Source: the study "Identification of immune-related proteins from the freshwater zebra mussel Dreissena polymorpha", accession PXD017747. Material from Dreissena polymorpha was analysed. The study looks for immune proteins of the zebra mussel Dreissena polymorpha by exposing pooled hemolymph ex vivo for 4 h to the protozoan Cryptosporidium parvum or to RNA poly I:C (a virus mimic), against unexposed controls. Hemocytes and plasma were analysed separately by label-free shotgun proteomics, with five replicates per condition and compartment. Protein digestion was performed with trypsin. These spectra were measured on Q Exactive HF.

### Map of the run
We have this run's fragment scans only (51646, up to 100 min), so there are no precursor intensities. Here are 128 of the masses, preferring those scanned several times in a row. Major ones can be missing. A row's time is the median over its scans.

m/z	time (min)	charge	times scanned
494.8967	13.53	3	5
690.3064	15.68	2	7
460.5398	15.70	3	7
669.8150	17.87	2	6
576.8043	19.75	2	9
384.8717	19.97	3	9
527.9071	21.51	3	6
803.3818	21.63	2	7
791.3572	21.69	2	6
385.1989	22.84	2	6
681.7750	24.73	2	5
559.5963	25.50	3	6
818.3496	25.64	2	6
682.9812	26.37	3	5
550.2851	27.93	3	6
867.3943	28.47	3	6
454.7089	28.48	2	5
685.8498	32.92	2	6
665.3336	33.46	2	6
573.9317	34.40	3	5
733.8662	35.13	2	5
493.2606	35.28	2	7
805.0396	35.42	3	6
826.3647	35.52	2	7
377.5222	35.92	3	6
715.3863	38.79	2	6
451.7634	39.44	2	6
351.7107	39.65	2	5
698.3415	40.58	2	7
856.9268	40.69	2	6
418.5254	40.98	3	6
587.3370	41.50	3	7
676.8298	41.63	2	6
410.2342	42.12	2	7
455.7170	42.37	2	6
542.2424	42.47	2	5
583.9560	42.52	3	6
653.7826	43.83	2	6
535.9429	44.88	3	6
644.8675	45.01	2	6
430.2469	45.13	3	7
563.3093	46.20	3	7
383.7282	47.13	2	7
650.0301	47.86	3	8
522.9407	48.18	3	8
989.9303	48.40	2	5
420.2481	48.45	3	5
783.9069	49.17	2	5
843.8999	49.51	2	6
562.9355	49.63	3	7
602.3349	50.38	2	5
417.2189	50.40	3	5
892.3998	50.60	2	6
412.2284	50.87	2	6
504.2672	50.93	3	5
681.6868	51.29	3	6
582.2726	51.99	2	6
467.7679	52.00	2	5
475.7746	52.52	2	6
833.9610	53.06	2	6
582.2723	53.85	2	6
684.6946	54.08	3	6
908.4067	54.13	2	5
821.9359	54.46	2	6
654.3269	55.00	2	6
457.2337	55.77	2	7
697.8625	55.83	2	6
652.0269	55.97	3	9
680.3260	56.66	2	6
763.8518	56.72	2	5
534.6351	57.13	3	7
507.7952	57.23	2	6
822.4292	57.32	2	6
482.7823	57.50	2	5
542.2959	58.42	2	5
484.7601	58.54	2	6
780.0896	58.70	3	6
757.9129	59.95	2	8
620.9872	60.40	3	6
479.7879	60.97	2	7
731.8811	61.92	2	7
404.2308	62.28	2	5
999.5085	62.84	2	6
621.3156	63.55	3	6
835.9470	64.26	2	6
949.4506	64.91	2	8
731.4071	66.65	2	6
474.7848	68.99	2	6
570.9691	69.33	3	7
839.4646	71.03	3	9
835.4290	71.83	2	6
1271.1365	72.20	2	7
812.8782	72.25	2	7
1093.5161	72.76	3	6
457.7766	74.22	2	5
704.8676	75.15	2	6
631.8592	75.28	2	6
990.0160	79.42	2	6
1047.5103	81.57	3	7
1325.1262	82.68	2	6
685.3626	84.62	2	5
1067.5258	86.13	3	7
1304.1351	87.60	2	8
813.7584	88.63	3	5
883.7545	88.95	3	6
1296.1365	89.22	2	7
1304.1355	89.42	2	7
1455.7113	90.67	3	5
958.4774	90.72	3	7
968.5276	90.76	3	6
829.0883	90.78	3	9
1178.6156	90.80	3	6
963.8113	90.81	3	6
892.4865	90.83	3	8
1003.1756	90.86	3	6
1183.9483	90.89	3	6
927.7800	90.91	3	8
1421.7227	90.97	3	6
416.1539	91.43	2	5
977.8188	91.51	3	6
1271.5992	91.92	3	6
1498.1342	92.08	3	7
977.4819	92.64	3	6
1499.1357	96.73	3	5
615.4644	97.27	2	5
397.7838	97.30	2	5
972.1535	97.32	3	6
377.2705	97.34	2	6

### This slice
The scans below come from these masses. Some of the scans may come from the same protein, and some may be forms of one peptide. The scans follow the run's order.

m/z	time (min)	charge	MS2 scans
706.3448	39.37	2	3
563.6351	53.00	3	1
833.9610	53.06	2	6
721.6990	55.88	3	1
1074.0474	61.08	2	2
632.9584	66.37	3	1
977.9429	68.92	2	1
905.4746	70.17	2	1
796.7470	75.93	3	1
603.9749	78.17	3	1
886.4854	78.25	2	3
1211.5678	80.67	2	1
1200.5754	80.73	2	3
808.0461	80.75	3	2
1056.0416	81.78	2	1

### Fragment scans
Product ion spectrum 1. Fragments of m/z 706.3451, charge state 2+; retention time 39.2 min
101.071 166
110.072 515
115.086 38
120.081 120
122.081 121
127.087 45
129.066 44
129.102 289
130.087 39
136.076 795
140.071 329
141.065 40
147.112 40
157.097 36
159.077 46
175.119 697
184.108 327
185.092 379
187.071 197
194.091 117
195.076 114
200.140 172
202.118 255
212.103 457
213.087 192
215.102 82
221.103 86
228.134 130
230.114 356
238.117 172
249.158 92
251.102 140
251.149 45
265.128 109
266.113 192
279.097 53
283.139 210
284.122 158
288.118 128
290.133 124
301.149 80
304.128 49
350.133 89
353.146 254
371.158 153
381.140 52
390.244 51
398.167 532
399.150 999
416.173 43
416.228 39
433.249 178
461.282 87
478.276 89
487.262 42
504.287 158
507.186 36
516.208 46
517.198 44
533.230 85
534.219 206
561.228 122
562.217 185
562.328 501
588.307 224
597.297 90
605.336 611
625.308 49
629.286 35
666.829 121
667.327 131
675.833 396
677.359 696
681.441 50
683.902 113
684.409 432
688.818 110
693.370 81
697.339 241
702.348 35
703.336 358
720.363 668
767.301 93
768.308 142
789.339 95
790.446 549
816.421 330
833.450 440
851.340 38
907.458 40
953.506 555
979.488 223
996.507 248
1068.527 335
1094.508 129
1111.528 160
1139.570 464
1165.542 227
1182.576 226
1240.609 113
Suggested sequence: QTADYLDTASK[+43.0058]R
Probability: 0.90
Source protein: Uncharacterized protein (DPMN_108189, A0A9D4QKP6)
Fragment assignments:
- 101.071: a1
- 136.076: imm. Y
- 141.065: internal AS-H2O
- 159.077: internal AS
- 175.119: y1
- 187.071: internal AD
- 202.118: a2
- 212.103: b2-H2O
- 213.087: b2-NH3
- 230.114: b2
- 251.102: internal DY-CO
- 279.097: internal DY
- 283.139: b3-H2O
- 284.122: b3-NH3
- 288.118: internal TAD
- 301.149: b3
- 350.133: internal ADY
- 398.167: b4-H2O
- 399.150: b4-NH3
- 416.173: b4
- 416.228: y3-NH3
- 433.249: y3
- 487.262: y4-NH3
- 504.287: y4
- 561.228: b5-H2O
- 562.217: b5-NH3
- 588.307: y5-NH3
- 605.336: y5
- 697.339: precursor-H2O++
- 702.348: y6-H2O
- 703.336: y6-NH3
- 720.363: y6
- 789.339: b7-H2O
- 816.421: y7-NH3
- 833.450: y7
- 979.488: y8-NH3
- 996.507: y8
- 1094.508: y9-NH3
- 1111.528: y9
- 1165.542: y10-NH3
- 1182.576: y10

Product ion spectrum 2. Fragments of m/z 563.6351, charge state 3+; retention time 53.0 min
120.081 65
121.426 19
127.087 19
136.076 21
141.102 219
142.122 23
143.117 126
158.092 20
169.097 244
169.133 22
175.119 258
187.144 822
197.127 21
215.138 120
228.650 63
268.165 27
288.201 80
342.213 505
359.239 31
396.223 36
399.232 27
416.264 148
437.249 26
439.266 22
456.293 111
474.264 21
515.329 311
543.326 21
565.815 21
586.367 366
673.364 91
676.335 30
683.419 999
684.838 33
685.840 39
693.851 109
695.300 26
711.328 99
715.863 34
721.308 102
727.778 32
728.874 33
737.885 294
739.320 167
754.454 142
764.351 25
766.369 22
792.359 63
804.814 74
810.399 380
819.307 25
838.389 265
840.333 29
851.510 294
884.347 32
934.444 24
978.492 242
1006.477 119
Suggested sequence: no reliable match

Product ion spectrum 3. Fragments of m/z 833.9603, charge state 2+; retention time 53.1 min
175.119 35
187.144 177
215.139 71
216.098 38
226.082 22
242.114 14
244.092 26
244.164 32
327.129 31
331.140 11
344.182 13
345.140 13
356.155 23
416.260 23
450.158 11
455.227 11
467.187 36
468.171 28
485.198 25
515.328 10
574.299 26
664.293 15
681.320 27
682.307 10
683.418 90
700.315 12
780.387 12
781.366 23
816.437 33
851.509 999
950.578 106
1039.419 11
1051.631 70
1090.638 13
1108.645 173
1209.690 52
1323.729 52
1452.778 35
Suggested sequence: TIENTGTVPAPAVQIR
Probability: 0.99
Source protein: Uncharacterized protein (DPMN_108189, A0A9D4QKP6)
Fragment assignments:
- 175.119: y1
- 187.144: a2
- 215.139: b2
- 216.098: internal NT
- 226.082: internal EN-H2O
- 244.092: internal EN
- 327.129: internal ENT-H2O
- 344.182: b3
- 345.140: internal ENT
- 416.260: y3
- 515.328: y4
- 683.418: y6
- 700.315: b7-NH3
- 851.509: y8
- 950.578: y9
- 1051.631: y10
- 1090.638: y11-H2O
- 1108.645: y11
- 1209.690: y12
- 1323.729: y13
- 1452.778: y14

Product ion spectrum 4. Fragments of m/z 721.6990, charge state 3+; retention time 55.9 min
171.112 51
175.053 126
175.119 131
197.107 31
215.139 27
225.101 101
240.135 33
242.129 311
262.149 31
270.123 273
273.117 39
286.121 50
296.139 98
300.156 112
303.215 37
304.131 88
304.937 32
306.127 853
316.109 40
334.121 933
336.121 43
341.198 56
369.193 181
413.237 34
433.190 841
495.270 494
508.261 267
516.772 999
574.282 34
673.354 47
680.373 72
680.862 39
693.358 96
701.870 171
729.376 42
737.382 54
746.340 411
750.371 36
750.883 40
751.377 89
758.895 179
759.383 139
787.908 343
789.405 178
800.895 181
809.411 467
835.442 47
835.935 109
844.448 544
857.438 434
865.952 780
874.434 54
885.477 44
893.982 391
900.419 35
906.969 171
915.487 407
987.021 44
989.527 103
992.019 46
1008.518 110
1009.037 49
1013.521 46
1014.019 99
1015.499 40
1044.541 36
Suggested sequence: M[+15.9949]WVLTNGVVDSRPC[+57.0215]VK[+43.0058]SR
Probability: 0.75
Runners-up: other (0.25)
Source protein: Uncharacterized protein (DPMN_108189, A0A9D4QKP6), if the peptide is right
Fragment assignments:
- 175.119: y1
- 215.139: internal LT
- 262.149: y2
- 270.123: b2-CH4SO
- 273.117: internal TNG
- 306.127: a2
- 316.109: b2-H2O
- 334.121: b2
- 369.193: b3-CH4SO
- 433.190: b3
- 508.261: y8-NH3++
- 516.772: y8++
- 574.282: y9++
- 673.354: y11++
- 693.358: y12-NH3++
- 701.870: y12++
- 750.371: y13-NH3++
- 789.405: y6
- 800.895: y14-NH3++
- 809.411: y14++
- 857.438: y15-NH3++
- 865.952: y15++
- 900.419: b8-NH3
- 906.969: y16-NH3++
- 915.487: y16++
- 1008.518: y17++

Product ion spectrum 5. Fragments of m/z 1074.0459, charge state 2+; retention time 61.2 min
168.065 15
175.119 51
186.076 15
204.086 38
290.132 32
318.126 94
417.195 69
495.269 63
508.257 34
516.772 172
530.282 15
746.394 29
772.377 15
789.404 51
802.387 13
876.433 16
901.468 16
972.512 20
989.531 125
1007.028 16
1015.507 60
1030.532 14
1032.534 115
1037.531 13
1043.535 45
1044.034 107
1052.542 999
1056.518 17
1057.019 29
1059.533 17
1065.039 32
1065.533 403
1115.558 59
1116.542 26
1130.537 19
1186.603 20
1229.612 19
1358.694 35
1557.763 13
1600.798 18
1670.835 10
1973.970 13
Suggested sequence: MWVLTNGVVDSRPC[+57.0215]VK[+43.0058]SR
Probability: 0.40
Runners-up: other (0.60)
Source protein: Uncharacterized protein (DPMN_108189, A0A9D4QKP6), if the peptide is right
Fragment assignments:
- 175.119: y1
- 290.132: a2
- 318.126: b2
- 417.195: b3
- 530.282: b4
- 772.377: y6-NH3
- 789.404: y6
- 802.387: b7
- 901.468: b8
- 1015.507: y8-NH3
- 1032.534: y8
- 1065.039: precursor-H2O++
- 1065.533: precursor-NH3++
- 1115.558: b10
- 1130.537: y9-NH3
- 1229.612: y10-NH3
- 1358.694: b12
- 1600.798: y14-NH3

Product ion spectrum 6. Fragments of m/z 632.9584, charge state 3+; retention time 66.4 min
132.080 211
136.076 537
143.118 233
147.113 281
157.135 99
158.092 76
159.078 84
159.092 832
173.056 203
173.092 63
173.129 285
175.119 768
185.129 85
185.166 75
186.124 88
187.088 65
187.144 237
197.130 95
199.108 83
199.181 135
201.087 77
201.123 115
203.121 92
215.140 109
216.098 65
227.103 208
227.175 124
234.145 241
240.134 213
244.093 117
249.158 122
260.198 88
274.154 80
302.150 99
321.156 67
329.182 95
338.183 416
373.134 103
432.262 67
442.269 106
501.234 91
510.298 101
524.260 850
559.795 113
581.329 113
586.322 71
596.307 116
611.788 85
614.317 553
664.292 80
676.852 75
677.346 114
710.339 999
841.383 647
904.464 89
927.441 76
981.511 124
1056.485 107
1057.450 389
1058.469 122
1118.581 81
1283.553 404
Suggested sequence: GN[+0.9840]AEKIPESEMWWYR
Probability: 0.98
Source protein: Uncharacterized protein (DPMN_108189, A0A9D4QKP6)
Fragment assignments:
- 136.076: imm. Y
- 158.092: y1-NH3
- 159.092: imm. W
- 173.056: b2
- 173.092: internal AE-CO
- 175.119: y1
- 199.108: internal PE-CO
- 201.087: internal AE
- 216.098: a3
- 227.103: internal PE
- 244.093: b3
- 321.156: y2-NH3
- 329.182: internal AEK
- 338.183: y2
- 373.134: b4
- 442.269: internal AEKI
- 501.234: b5
- 524.260: y3
- 586.322: a6
- 596.307: b6-H2O
- 614.317: b6
- 710.339: y4
- 841.383: y5
- 927.441: b9
- 1056.485: b10
- 1057.450: y7
- 1283.553: y9

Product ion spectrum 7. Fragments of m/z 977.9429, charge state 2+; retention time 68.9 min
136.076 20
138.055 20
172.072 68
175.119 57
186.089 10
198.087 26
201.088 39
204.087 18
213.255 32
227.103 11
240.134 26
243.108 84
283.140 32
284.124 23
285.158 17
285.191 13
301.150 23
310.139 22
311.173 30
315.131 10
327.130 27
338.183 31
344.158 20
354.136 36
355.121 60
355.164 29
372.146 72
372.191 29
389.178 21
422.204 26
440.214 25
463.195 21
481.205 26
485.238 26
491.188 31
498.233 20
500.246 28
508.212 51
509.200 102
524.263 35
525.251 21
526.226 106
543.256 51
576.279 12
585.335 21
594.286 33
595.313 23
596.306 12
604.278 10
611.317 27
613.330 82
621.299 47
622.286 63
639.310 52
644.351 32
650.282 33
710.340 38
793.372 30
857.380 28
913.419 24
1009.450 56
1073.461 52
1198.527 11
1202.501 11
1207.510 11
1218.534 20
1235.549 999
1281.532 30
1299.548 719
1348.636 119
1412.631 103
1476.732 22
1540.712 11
Relative to scan 6, the neutral mass is about 58.02 Da heavier. The peaks in common include scan 6's y1, y2, y3 and y4.
Suggested sequence: GNAEK[+43.0058]IPESEM[+15.9949]WWYR
Probability: 0.90
Source protein: Uncharacterized protein (DPMN_108189, A0A9D4QKP6)
Fragment assignments:
- 136.076: imm. Y
- 172.072: b2
- 175.119: y1
- 186.089: internal NA
- 201.088: internal AE
- 227.103: internal PE
- 243.108: b3
- 283.140: internal EK[+43.0058]-H2O
- 285.191: internal K[+43.0058]I
- 301.150: internal EK[+43.0058]
- 315.131: internal NAE
- 338.183: y2
- 344.158: a4
- 354.136: b4-H2O
- 355.121: b4-NH3
- 372.146: b4
- 372.191: internal AEK[+43.0058]
- 485.238: b9++
- 524.263: y3
- 525.251: b5-H2O
- 526.226: b5-NH3
- 543.256: b5
- 639.310: b6-NH3
- 650.282: y9++
- 710.340: y4
- 857.380: y5
- 1009.450: y7-CH4SO
- 1073.461: y7
- 1202.501: y8
- 1235.549: y9-CH4SO
- 1281.532: y9-H2O
- 1299.548: y9
- 1348.636: y10-CH4SO
- 1412.631: y10

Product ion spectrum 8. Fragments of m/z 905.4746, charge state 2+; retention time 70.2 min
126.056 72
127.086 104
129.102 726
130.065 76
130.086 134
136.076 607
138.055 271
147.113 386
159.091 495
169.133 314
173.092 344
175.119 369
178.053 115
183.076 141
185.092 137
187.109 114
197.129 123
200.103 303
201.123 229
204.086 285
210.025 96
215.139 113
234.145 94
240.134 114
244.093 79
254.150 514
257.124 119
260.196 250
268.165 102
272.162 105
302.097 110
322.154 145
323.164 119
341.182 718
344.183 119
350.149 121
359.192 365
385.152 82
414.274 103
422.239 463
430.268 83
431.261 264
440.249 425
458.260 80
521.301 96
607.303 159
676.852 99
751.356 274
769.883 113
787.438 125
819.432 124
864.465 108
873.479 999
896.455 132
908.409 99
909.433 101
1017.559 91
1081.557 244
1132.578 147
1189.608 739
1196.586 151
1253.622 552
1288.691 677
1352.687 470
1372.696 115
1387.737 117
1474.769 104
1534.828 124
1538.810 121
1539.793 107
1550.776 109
Suggested sequence: ATVSVVGDIM[+15.9949]GPTLGNLK + a sodium ion in place of a proton (+21.982 Da) (site open)
Probability: 0.90
Source protein: Uncharacterized protein (DPMN_108189, A0A9D4QKP6)
Fragment assignments:
- 129.102: y1-H2O
- 130.086: y1-NH3
- 147.113: y1
- 173.092: b2
- 254.150: b3-H2O
- 260.196: y2
- 272.162: b3
- 341.182: b4-H2O
- 359.192: b4
- 430.268: a5
- 431.261: y4
- 440.249: b5-H2O
- 458.260: b5
- 521.301: y10-H2O++
- 676.852: y13++
- 751.356: b8
- 769.883: y15++
- 819.432: y16++
- 873.479: precursor-CH4SO++
- 896.455: precursor-H2O++
- 1196.586: y11
- 1253.622: y12
- 1288.691: y13-CH4SO
- 1352.687: y13
- 1538.810: y15
- 1550.776: b16

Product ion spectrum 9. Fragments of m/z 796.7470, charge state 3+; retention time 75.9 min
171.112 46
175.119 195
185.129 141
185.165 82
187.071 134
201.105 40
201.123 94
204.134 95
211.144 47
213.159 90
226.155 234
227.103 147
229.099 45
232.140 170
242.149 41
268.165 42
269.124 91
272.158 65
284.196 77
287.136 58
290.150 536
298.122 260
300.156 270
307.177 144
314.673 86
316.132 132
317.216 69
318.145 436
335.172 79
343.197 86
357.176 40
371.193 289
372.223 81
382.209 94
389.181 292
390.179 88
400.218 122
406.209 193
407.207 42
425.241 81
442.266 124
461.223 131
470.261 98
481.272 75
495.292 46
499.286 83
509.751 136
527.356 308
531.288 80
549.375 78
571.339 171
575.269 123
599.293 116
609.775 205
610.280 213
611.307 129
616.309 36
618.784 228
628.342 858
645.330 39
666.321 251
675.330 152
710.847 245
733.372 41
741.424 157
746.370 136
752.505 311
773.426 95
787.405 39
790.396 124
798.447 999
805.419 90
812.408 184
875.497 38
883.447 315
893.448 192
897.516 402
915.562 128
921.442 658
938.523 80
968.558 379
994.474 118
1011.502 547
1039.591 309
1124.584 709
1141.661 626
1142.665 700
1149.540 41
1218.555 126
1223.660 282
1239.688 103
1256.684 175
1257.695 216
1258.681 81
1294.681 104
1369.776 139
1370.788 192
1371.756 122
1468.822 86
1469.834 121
Suggested sequence: HRLYYGMPMSLAAVGLPGLEGR
Probability: 0.99
Source protein: Uncharacterized protein (DPMN_108189, A0A9D4QKP6)
Fragment assignments:
- 175.119: y1
- 232.140: y2
- 242.149: internal AAV
- 268.165: internal GLP
- 272.158: internal SLA
- 298.122: internal PMS-H2O
- 314.673: y6++
- 316.132: internal PMS
- 343.197: internal SLAA
- 357.176: internal GLEG
- 461.223: b7++
- 509.751: b8++
- 531.288: y5
- 575.269: b9++
- 609.775: b10-H2O++
- 610.280: b10-NH3++
- 611.307: y6-NH3
- 618.784: b10++
- 628.342: y6
- 666.321: b11-H2O++
- 675.330: b11++
- 710.847: b12++
- 733.372: b5
- 741.424: y7
- 746.370: b13++
- 790.396: b6
- 798.447: y8
- 893.448: a7
- 897.516: y9
- 921.442: b7
- 968.558: y10
- 1039.591: y11
- 1149.540: b9
- 1218.555: b10-H2O
- 1239.688: y13
Looks chimeric with: GELAVIQANVFNYR, charge 2, m/z 797.42; its peaks: b2 187.071, b3 300.156, b4 371.193, b5 470.261, y4 599.293, y6 812.408, y7 883.447, y8 1011.502, y9 1124.584, y10 1223.660

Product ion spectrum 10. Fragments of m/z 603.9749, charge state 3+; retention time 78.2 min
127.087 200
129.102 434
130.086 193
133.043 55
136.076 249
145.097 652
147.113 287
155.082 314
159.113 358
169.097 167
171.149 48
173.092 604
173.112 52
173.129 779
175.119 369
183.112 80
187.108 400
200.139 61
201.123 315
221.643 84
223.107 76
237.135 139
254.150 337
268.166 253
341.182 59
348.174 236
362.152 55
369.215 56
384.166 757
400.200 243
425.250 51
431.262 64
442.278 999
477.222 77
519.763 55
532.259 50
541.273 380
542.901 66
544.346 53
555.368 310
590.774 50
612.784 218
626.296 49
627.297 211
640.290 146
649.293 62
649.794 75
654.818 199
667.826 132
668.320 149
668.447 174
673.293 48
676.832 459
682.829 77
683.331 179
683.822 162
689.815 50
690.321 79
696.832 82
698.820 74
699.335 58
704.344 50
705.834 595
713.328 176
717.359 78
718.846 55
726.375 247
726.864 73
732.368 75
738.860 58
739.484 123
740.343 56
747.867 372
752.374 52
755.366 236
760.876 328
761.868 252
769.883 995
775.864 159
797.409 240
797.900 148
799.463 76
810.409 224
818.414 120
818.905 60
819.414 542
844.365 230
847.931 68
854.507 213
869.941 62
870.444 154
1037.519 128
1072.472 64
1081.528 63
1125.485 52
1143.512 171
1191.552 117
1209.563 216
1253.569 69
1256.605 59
Suggested sequence: no reliable match

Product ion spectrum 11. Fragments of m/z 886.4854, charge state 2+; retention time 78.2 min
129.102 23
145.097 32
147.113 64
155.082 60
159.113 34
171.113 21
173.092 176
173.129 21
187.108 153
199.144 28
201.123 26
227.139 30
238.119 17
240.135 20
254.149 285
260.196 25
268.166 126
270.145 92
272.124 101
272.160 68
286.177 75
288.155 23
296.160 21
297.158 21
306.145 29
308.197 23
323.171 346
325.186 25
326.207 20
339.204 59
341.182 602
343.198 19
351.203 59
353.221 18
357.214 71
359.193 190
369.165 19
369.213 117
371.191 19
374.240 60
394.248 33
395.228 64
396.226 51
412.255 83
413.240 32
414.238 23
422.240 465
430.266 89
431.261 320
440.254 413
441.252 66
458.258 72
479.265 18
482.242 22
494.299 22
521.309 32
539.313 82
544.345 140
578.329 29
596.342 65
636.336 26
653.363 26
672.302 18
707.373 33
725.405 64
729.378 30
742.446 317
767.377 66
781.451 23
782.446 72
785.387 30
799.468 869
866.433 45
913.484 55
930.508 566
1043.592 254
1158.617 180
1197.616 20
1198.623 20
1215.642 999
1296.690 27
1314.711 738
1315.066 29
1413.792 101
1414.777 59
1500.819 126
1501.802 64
Relative to scan 8, the neutral mass is about 37.98 Da lighter. Shared peaks include scan 8's b2, b3, b4, b5, y1, y2 and y4. Shifted by that mass: that scan's y11 to 1158.617, y12 to 1215.642, y13 to 1314.711, y15 to 1500.819.
Suggested sequence: ATVSVVGDIMGPTLGNLK
Probability: 0.99
Source protein: Uncharacterized protein (DPMN_108189, A0A9D4QKP6)
Fragment assignments:
- 129.102: y1-H2O
- 145.097: a2
- 147.113: y1
- 155.082: b2-H2O
- 159.113: internal VS-CO
- 171.113: internal LG
- 173.092: b2
- 173.129: internal TV-CO
- 187.108: internal VS
- 199.144: internal VV
- 201.123: internal TV
- 254.149: b3-H2O
- 260.196: y2
- 268.166: internal VSV-H2O
- 270.145: internal TVS-H2O
- 272.124: internal VGD
- 272.160: b3
- 286.177: internal VSV
- 288.155: internal TVS
- 341.182: b4-H2O
- 343.198: internal SVVG
- 357.214: y3-NH3
- 359.193: b4
- 369.213: internal GPTL
- 371.191: internal VVGD
- 374.240: y3
- 414.238: y4-NH3
- 430.266: a5
- 431.261: y4
- 440.254: b5-H2O
- 458.258: b5
- 539.313: b6-H2O
- 544.345: y5
- 596.342: b7-H2O
- 729.378: b8
- 742.446: y7
- 781.451: y8-H2O
- 782.446: y8-NH3
- 799.468: y8
- 913.484: y9-NH3
- 930.508: y9
- 1043.592: y10
- 1158.617: y11
- 1198.623: y12-NH3
- 1215.642: y12
- 1296.690: y13-H2O
- 1314.711: y13
- 1500.819: y15

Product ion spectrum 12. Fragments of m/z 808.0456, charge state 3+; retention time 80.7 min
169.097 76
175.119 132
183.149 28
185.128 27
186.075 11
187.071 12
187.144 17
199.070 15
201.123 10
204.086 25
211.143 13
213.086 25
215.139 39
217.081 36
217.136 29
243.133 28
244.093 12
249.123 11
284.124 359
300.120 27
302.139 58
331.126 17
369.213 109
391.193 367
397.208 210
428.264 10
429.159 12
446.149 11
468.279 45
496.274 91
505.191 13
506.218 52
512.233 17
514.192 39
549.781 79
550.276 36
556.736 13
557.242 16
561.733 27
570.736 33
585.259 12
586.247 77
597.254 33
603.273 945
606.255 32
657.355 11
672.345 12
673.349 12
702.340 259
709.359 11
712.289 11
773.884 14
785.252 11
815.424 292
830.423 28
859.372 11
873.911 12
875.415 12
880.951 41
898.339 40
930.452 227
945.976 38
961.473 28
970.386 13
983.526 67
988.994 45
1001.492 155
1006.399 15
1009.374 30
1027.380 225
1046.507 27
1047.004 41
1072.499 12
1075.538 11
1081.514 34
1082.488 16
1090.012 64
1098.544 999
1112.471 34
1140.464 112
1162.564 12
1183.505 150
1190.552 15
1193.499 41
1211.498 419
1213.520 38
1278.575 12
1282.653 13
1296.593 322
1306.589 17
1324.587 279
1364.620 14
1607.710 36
Suggested sequence: GGESDSETIELALPADLVPDSER and a sodium ion in place of a proton (+21.982 Da), position not fixed by the fragments
Probability: 0.90
Source protein: Uncharacterized protein (DPMN_108189, A0A9D4QKP6)
Fragment assignments:
- 169.097: internal PA
- 175.119: y1
- 183.149: internal LP-CO
- 185.128: internal LA
- 187.071: internal GE
- 187.144: internal TI-CO
- 199.070: internal ES-H2O
- 211.143: internal LP
- 213.086: internal PD
- 215.139: internal TI
- 217.081: internal ES
- 244.093: b3
- 284.124: internal PAD
- 300.120: internal PDS
- 302.139: y5++
- 331.126: b4
- 391.193: y3
- 397.208: internal LPAD
- 429.159: internal PDSE
- 446.149: b5
- 496.274: internal PADLV
- 506.218: y4
- 549.781: y10++
- 585.259: y5-H2O
- 586.247: y5-NH3
- 603.273: y5
- 702.340: y6
- 773.884: y14++
- 815.424: y7
- 830.423: y15++
- 880.951: y16++
- 930.452: y8
- 988.994: y18++
- 1001.492: y9
- 1009.374: b10-H2O
- 1027.380: b10
- 1046.507: y19++
- 1047.004: y19++ M+1
- 1081.514: y10-NH3
- 1090.012: y20++
- 1098.544: y10
- 1112.471: a11
- 1140.464: b11
- 1183.505: a12
- 1193.499: b12-H2O
- 1211.498: b12
- 1282.653: y12
- 1296.593: a13
- 1306.589: b13-H2O
- 1324.587: b13
- 1607.710: b16

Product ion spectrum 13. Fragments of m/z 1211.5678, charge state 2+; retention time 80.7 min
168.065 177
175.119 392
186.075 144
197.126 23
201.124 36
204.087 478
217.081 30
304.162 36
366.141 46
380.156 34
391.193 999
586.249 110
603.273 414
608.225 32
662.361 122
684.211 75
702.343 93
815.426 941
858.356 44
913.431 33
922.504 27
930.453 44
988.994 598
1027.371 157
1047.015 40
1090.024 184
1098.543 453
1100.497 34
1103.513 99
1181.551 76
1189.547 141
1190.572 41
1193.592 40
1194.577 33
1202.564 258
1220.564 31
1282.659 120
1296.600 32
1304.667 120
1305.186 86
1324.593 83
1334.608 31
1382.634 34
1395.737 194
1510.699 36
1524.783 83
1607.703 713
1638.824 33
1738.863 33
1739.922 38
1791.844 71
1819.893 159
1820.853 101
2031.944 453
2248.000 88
Suggested sequence: unknown

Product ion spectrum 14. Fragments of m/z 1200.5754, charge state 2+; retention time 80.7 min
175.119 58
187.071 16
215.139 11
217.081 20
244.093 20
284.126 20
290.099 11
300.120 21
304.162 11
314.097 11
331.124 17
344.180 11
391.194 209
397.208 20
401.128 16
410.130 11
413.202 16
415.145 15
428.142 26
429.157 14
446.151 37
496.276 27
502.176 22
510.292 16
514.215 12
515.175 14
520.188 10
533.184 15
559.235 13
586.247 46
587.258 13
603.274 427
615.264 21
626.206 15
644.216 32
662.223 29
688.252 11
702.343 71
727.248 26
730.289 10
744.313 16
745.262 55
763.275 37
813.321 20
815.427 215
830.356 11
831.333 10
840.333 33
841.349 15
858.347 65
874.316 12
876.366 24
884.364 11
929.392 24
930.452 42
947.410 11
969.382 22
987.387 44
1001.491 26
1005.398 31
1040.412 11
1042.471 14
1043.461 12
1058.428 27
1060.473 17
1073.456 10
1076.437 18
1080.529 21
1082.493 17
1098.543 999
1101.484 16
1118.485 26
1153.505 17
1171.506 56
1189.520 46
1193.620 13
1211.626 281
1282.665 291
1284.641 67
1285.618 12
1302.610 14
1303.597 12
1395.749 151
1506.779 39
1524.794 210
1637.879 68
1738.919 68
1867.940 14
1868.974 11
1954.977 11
Compared with scan 12, this peptide measures about 21.98 Da lighter. Shared peaks include scan 12's y3, y5, y6, y7, y8, y9, y10 and y12. Shifted by that mass: that scan's b10 to 1005.398, b11 to 1118.485, b12 to 1189.520, b13 to 1302.610.
Suggested sequence: GGESDSETIELALPADLVPDSER
Probability: 0.99
Source protein: Uncharacterized protein (DPMN_108189, A0A9D4QKP6)
Fragment assignments:
- 175.119: y1
- 187.071: internal GE
- 215.139: internal TI
- 217.081: internal ES
- 244.093: b3
- 284.126: internal PAD
- 290.099: internal SDS
- 300.120: internal PDS
- 304.162: y2
- 331.124: b4
- 344.180: internal ETI
- 391.194: y3
- 397.208: internal LPAD
- 428.142: b5-H2O
- 446.151: b5
- 496.276: internal PADLV
- 515.175: b6-H2O
- 533.184: b6
- 586.247: y5-NH3
- 603.274: y5
- 644.216: b7-H2O
- 662.223: b7
- 702.343: y6
- 745.262: b8-H2O
- 763.275: b8
- 815.427: y7
- 858.347: b9-H2O
- 876.366: b9
- 930.452: y8
- 987.387: b10-H2O
- 1001.491: y9
- 1005.398: b10
- 1080.529: y10-H2O
- 1098.543: y10
- 1118.485: b11
- 1171.506: b12-H2O
- 1189.520: b12
- 1193.620: y11-H2O
- 1211.626: y11
- 1282.665: y12
- 1302.610: b13
- 1395.749: y13
- 1506.779: y14-H2O
- 1524.794: y14
- 1637.879: y15
- 1738.919: y16

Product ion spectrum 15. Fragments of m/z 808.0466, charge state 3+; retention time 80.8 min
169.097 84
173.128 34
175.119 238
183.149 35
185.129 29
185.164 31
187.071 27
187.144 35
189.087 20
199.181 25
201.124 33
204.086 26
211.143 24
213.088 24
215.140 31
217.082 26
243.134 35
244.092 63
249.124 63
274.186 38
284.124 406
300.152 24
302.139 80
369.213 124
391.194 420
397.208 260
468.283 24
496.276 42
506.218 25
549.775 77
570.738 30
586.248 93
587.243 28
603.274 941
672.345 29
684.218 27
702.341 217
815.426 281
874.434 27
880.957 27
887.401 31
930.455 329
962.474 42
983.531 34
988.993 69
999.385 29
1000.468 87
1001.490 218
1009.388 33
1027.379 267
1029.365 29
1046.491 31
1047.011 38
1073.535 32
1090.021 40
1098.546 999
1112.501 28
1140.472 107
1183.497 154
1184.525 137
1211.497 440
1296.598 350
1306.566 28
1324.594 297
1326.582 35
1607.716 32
Same precursor as scan 12 and at about the same time. Recurring here: scan 12's y7, y8, y9, y10, y10++, y16++, y18++ and y20++.
Suggested sequence: GGESDSETIELALPADLVPDSER with a sodium ion in place of a proton (+21.982 Da) (unlocalised)
Probability: 0.90
Source protein: Uncharacterized protein (DPMN_108189, A0A9D4QKP6)
Fragment assignments:
- 169.097: internal PA
- 175.119: y1
- 183.149: internal LP-CO
- 185.129: internal LA
- 187.071: internal GE
- 187.144: internal TI-CO
- 189.087: internal ES-CO
- 211.143: internal LP
- 213.088: internal PD
- 215.140: internal TI
- 217.082: internal ES
- 244.092: b3
- 284.124: internal PAD
- 302.139: y5++
- 391.194: y3
- 397.208: internal LPAD
- 496.276: internal PADLV
- 506.218: y4
- 549.775: y10++
- 586.248: y5-NH3
- 603.274: y5
- 702.341: y6
- 815.426: y7
- 880.957: y16++
- 930.455: y8
- 988.993: y18++
- 999.385: a10
- 1001.490: y9
- 1027.379: b10
- 1090.021: y20++
- 1098.546: y10
- 1140.472: b11
- 1211.497: b12
- 1296.598: a13
- 1306.566: b13-H2O
- 1324.594: b13
- 1607.716: b16

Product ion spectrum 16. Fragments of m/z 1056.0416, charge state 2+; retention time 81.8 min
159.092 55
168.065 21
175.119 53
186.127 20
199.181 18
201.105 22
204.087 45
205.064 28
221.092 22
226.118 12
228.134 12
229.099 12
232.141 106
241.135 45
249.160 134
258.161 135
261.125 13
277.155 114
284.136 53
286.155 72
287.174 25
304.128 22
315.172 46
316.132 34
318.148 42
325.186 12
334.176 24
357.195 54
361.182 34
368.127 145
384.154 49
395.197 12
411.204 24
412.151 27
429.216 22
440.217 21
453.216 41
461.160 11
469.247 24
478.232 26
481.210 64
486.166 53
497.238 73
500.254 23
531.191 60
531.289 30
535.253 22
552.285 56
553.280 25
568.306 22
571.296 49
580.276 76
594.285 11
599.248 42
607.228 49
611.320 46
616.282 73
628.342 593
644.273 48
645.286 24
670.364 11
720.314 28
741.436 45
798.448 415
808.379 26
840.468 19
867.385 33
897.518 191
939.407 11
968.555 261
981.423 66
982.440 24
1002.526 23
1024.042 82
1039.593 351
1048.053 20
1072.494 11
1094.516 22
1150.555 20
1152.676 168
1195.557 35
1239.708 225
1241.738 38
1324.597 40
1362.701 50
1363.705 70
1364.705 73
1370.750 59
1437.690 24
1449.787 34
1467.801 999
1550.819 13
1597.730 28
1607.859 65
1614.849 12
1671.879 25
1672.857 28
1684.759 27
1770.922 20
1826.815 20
Against scan 9, the neutral mass is about 277.15 Da lighter. Shared peaks include that scan's y2, y5, y6, y8, y9, y10, y11 and y13.
Suggested sequence: LYYGM[+15.9949]PMSLAAVGLPGLEGR
Probability: 0.99
Source protein: Uncharacterized protein (DPMN_108189, A0A9D4QKP6)
Fragment assignments:
- 175.119: y1
- 201.105: internal PM-CO
- 205.064: internal GM[+15.9949]
- 221.092: internal YG
- 228.134: internal AVG
- 229.099: internal PM
- 232.141: y2
- 249.160: a2
- 277.155: b2
- 316.132: internal PMS
- 325.186: internal GLPG
- 361.182: y3
- 368.127: internal YGM[+15.9949]
- 384.154: internal YYG
- 429.216: internal PMSL
- 440.217: b3
- 469.247: a4
- 497.238: b4
- 500.254: internal PMSLA
- 531.191: internal YYGM[+15.9949]
- 531.289: y5
- 580.276: b5-CH4SO
- 611.320: y6-NH3
- 616.282: a5
- 628.342: y6
- 644.273: b5
- 798.448: y8
- 897.518: y9
- 968.555: y10
- 1024.042: precursor-CH4SO++
- 1039.593: y11
- 1072.494: b9
- 1150.555: b11-CH4SO
- 1152.676: y12
- 1239.708: y13
- 1370.750: y14
- 1449.787: y15-H2O
- 1467.801: y15
- 1607.859: y17-CH4SO
- 1614.849: y16
- 1770.922: y18-CH4SO

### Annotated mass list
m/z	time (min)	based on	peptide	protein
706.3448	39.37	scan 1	QTADYLDTASK[+43.0058]R	Uncharacterized protein (A0A9D4QKP6)
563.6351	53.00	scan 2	no label	-
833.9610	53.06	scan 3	TIENTGTVPAPAVQIR	Uncharacterized protein (A0A9D4QKP6)
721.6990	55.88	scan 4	M[+15.9949]WVLTNGVVDSRPC[+57.0215]VK[+43.0058]SR (uncertain)	Uncharacterized protein (A0A9D4QKP6), if the peptide is right
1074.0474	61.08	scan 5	MWVLTNGVVDSRPC[+57.0215]VK[+43.0058]SR (only a guess)	Uncharacterized protein (A0A9D4QKP6), if the peptide is right
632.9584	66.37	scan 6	GN[+0.9840]AEKIPESEMWWYR	Uncharacterized protein (A0A9D4QKP6)
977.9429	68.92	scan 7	GNAEK[+43.0058]IPESEM[+15.9949]WWYR	Uncharacterized protein (A0A9D4QKP6)
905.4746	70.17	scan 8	ATVSVVGDIM[+15.9949]GPTLGNLK plus a sodium ion in place of a proton (+21.982 Da), site not determined	Uncharacterized protein (A0A9D4QKP6)
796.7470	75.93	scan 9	HRLYYGMPMSLAAVGLPGLEGR	Uncharacterized protein (A0A9D4QKP6)
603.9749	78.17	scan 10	no label	-
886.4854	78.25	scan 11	ATVSVVGDIMGPTLGNLK	Uncharacterized protein (A0A9D4QKP6)
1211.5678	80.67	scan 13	no label	-
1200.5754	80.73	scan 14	GGESDSETIELALPADLVPDSER	Uncharacterized protein (A0A9D4QKP6)
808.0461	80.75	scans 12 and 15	GGESDSETIELALPADLVPDSER and a sodium ion in place of a proton (+21.982 Da), position not fixed by the fragments	Uncharacterized protein (A0A9D4QKP6)
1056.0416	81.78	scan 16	LYYGM[+15.9949]PMSLAAVGLPGLEGR	Uncharacterized protein (A0A9D4QKP6)

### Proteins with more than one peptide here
- Scans 1, 3, 6, 7, 8, 9, 11, 12, 14, 15 and 16: 7 peptides of Uncharacterized protein (DPMN_108189, A0A9D4QKP6). These scans cover residues 51-100, 292-332 and 554-568 of its 1010 residues. Scans 4 and 5 may belong here too.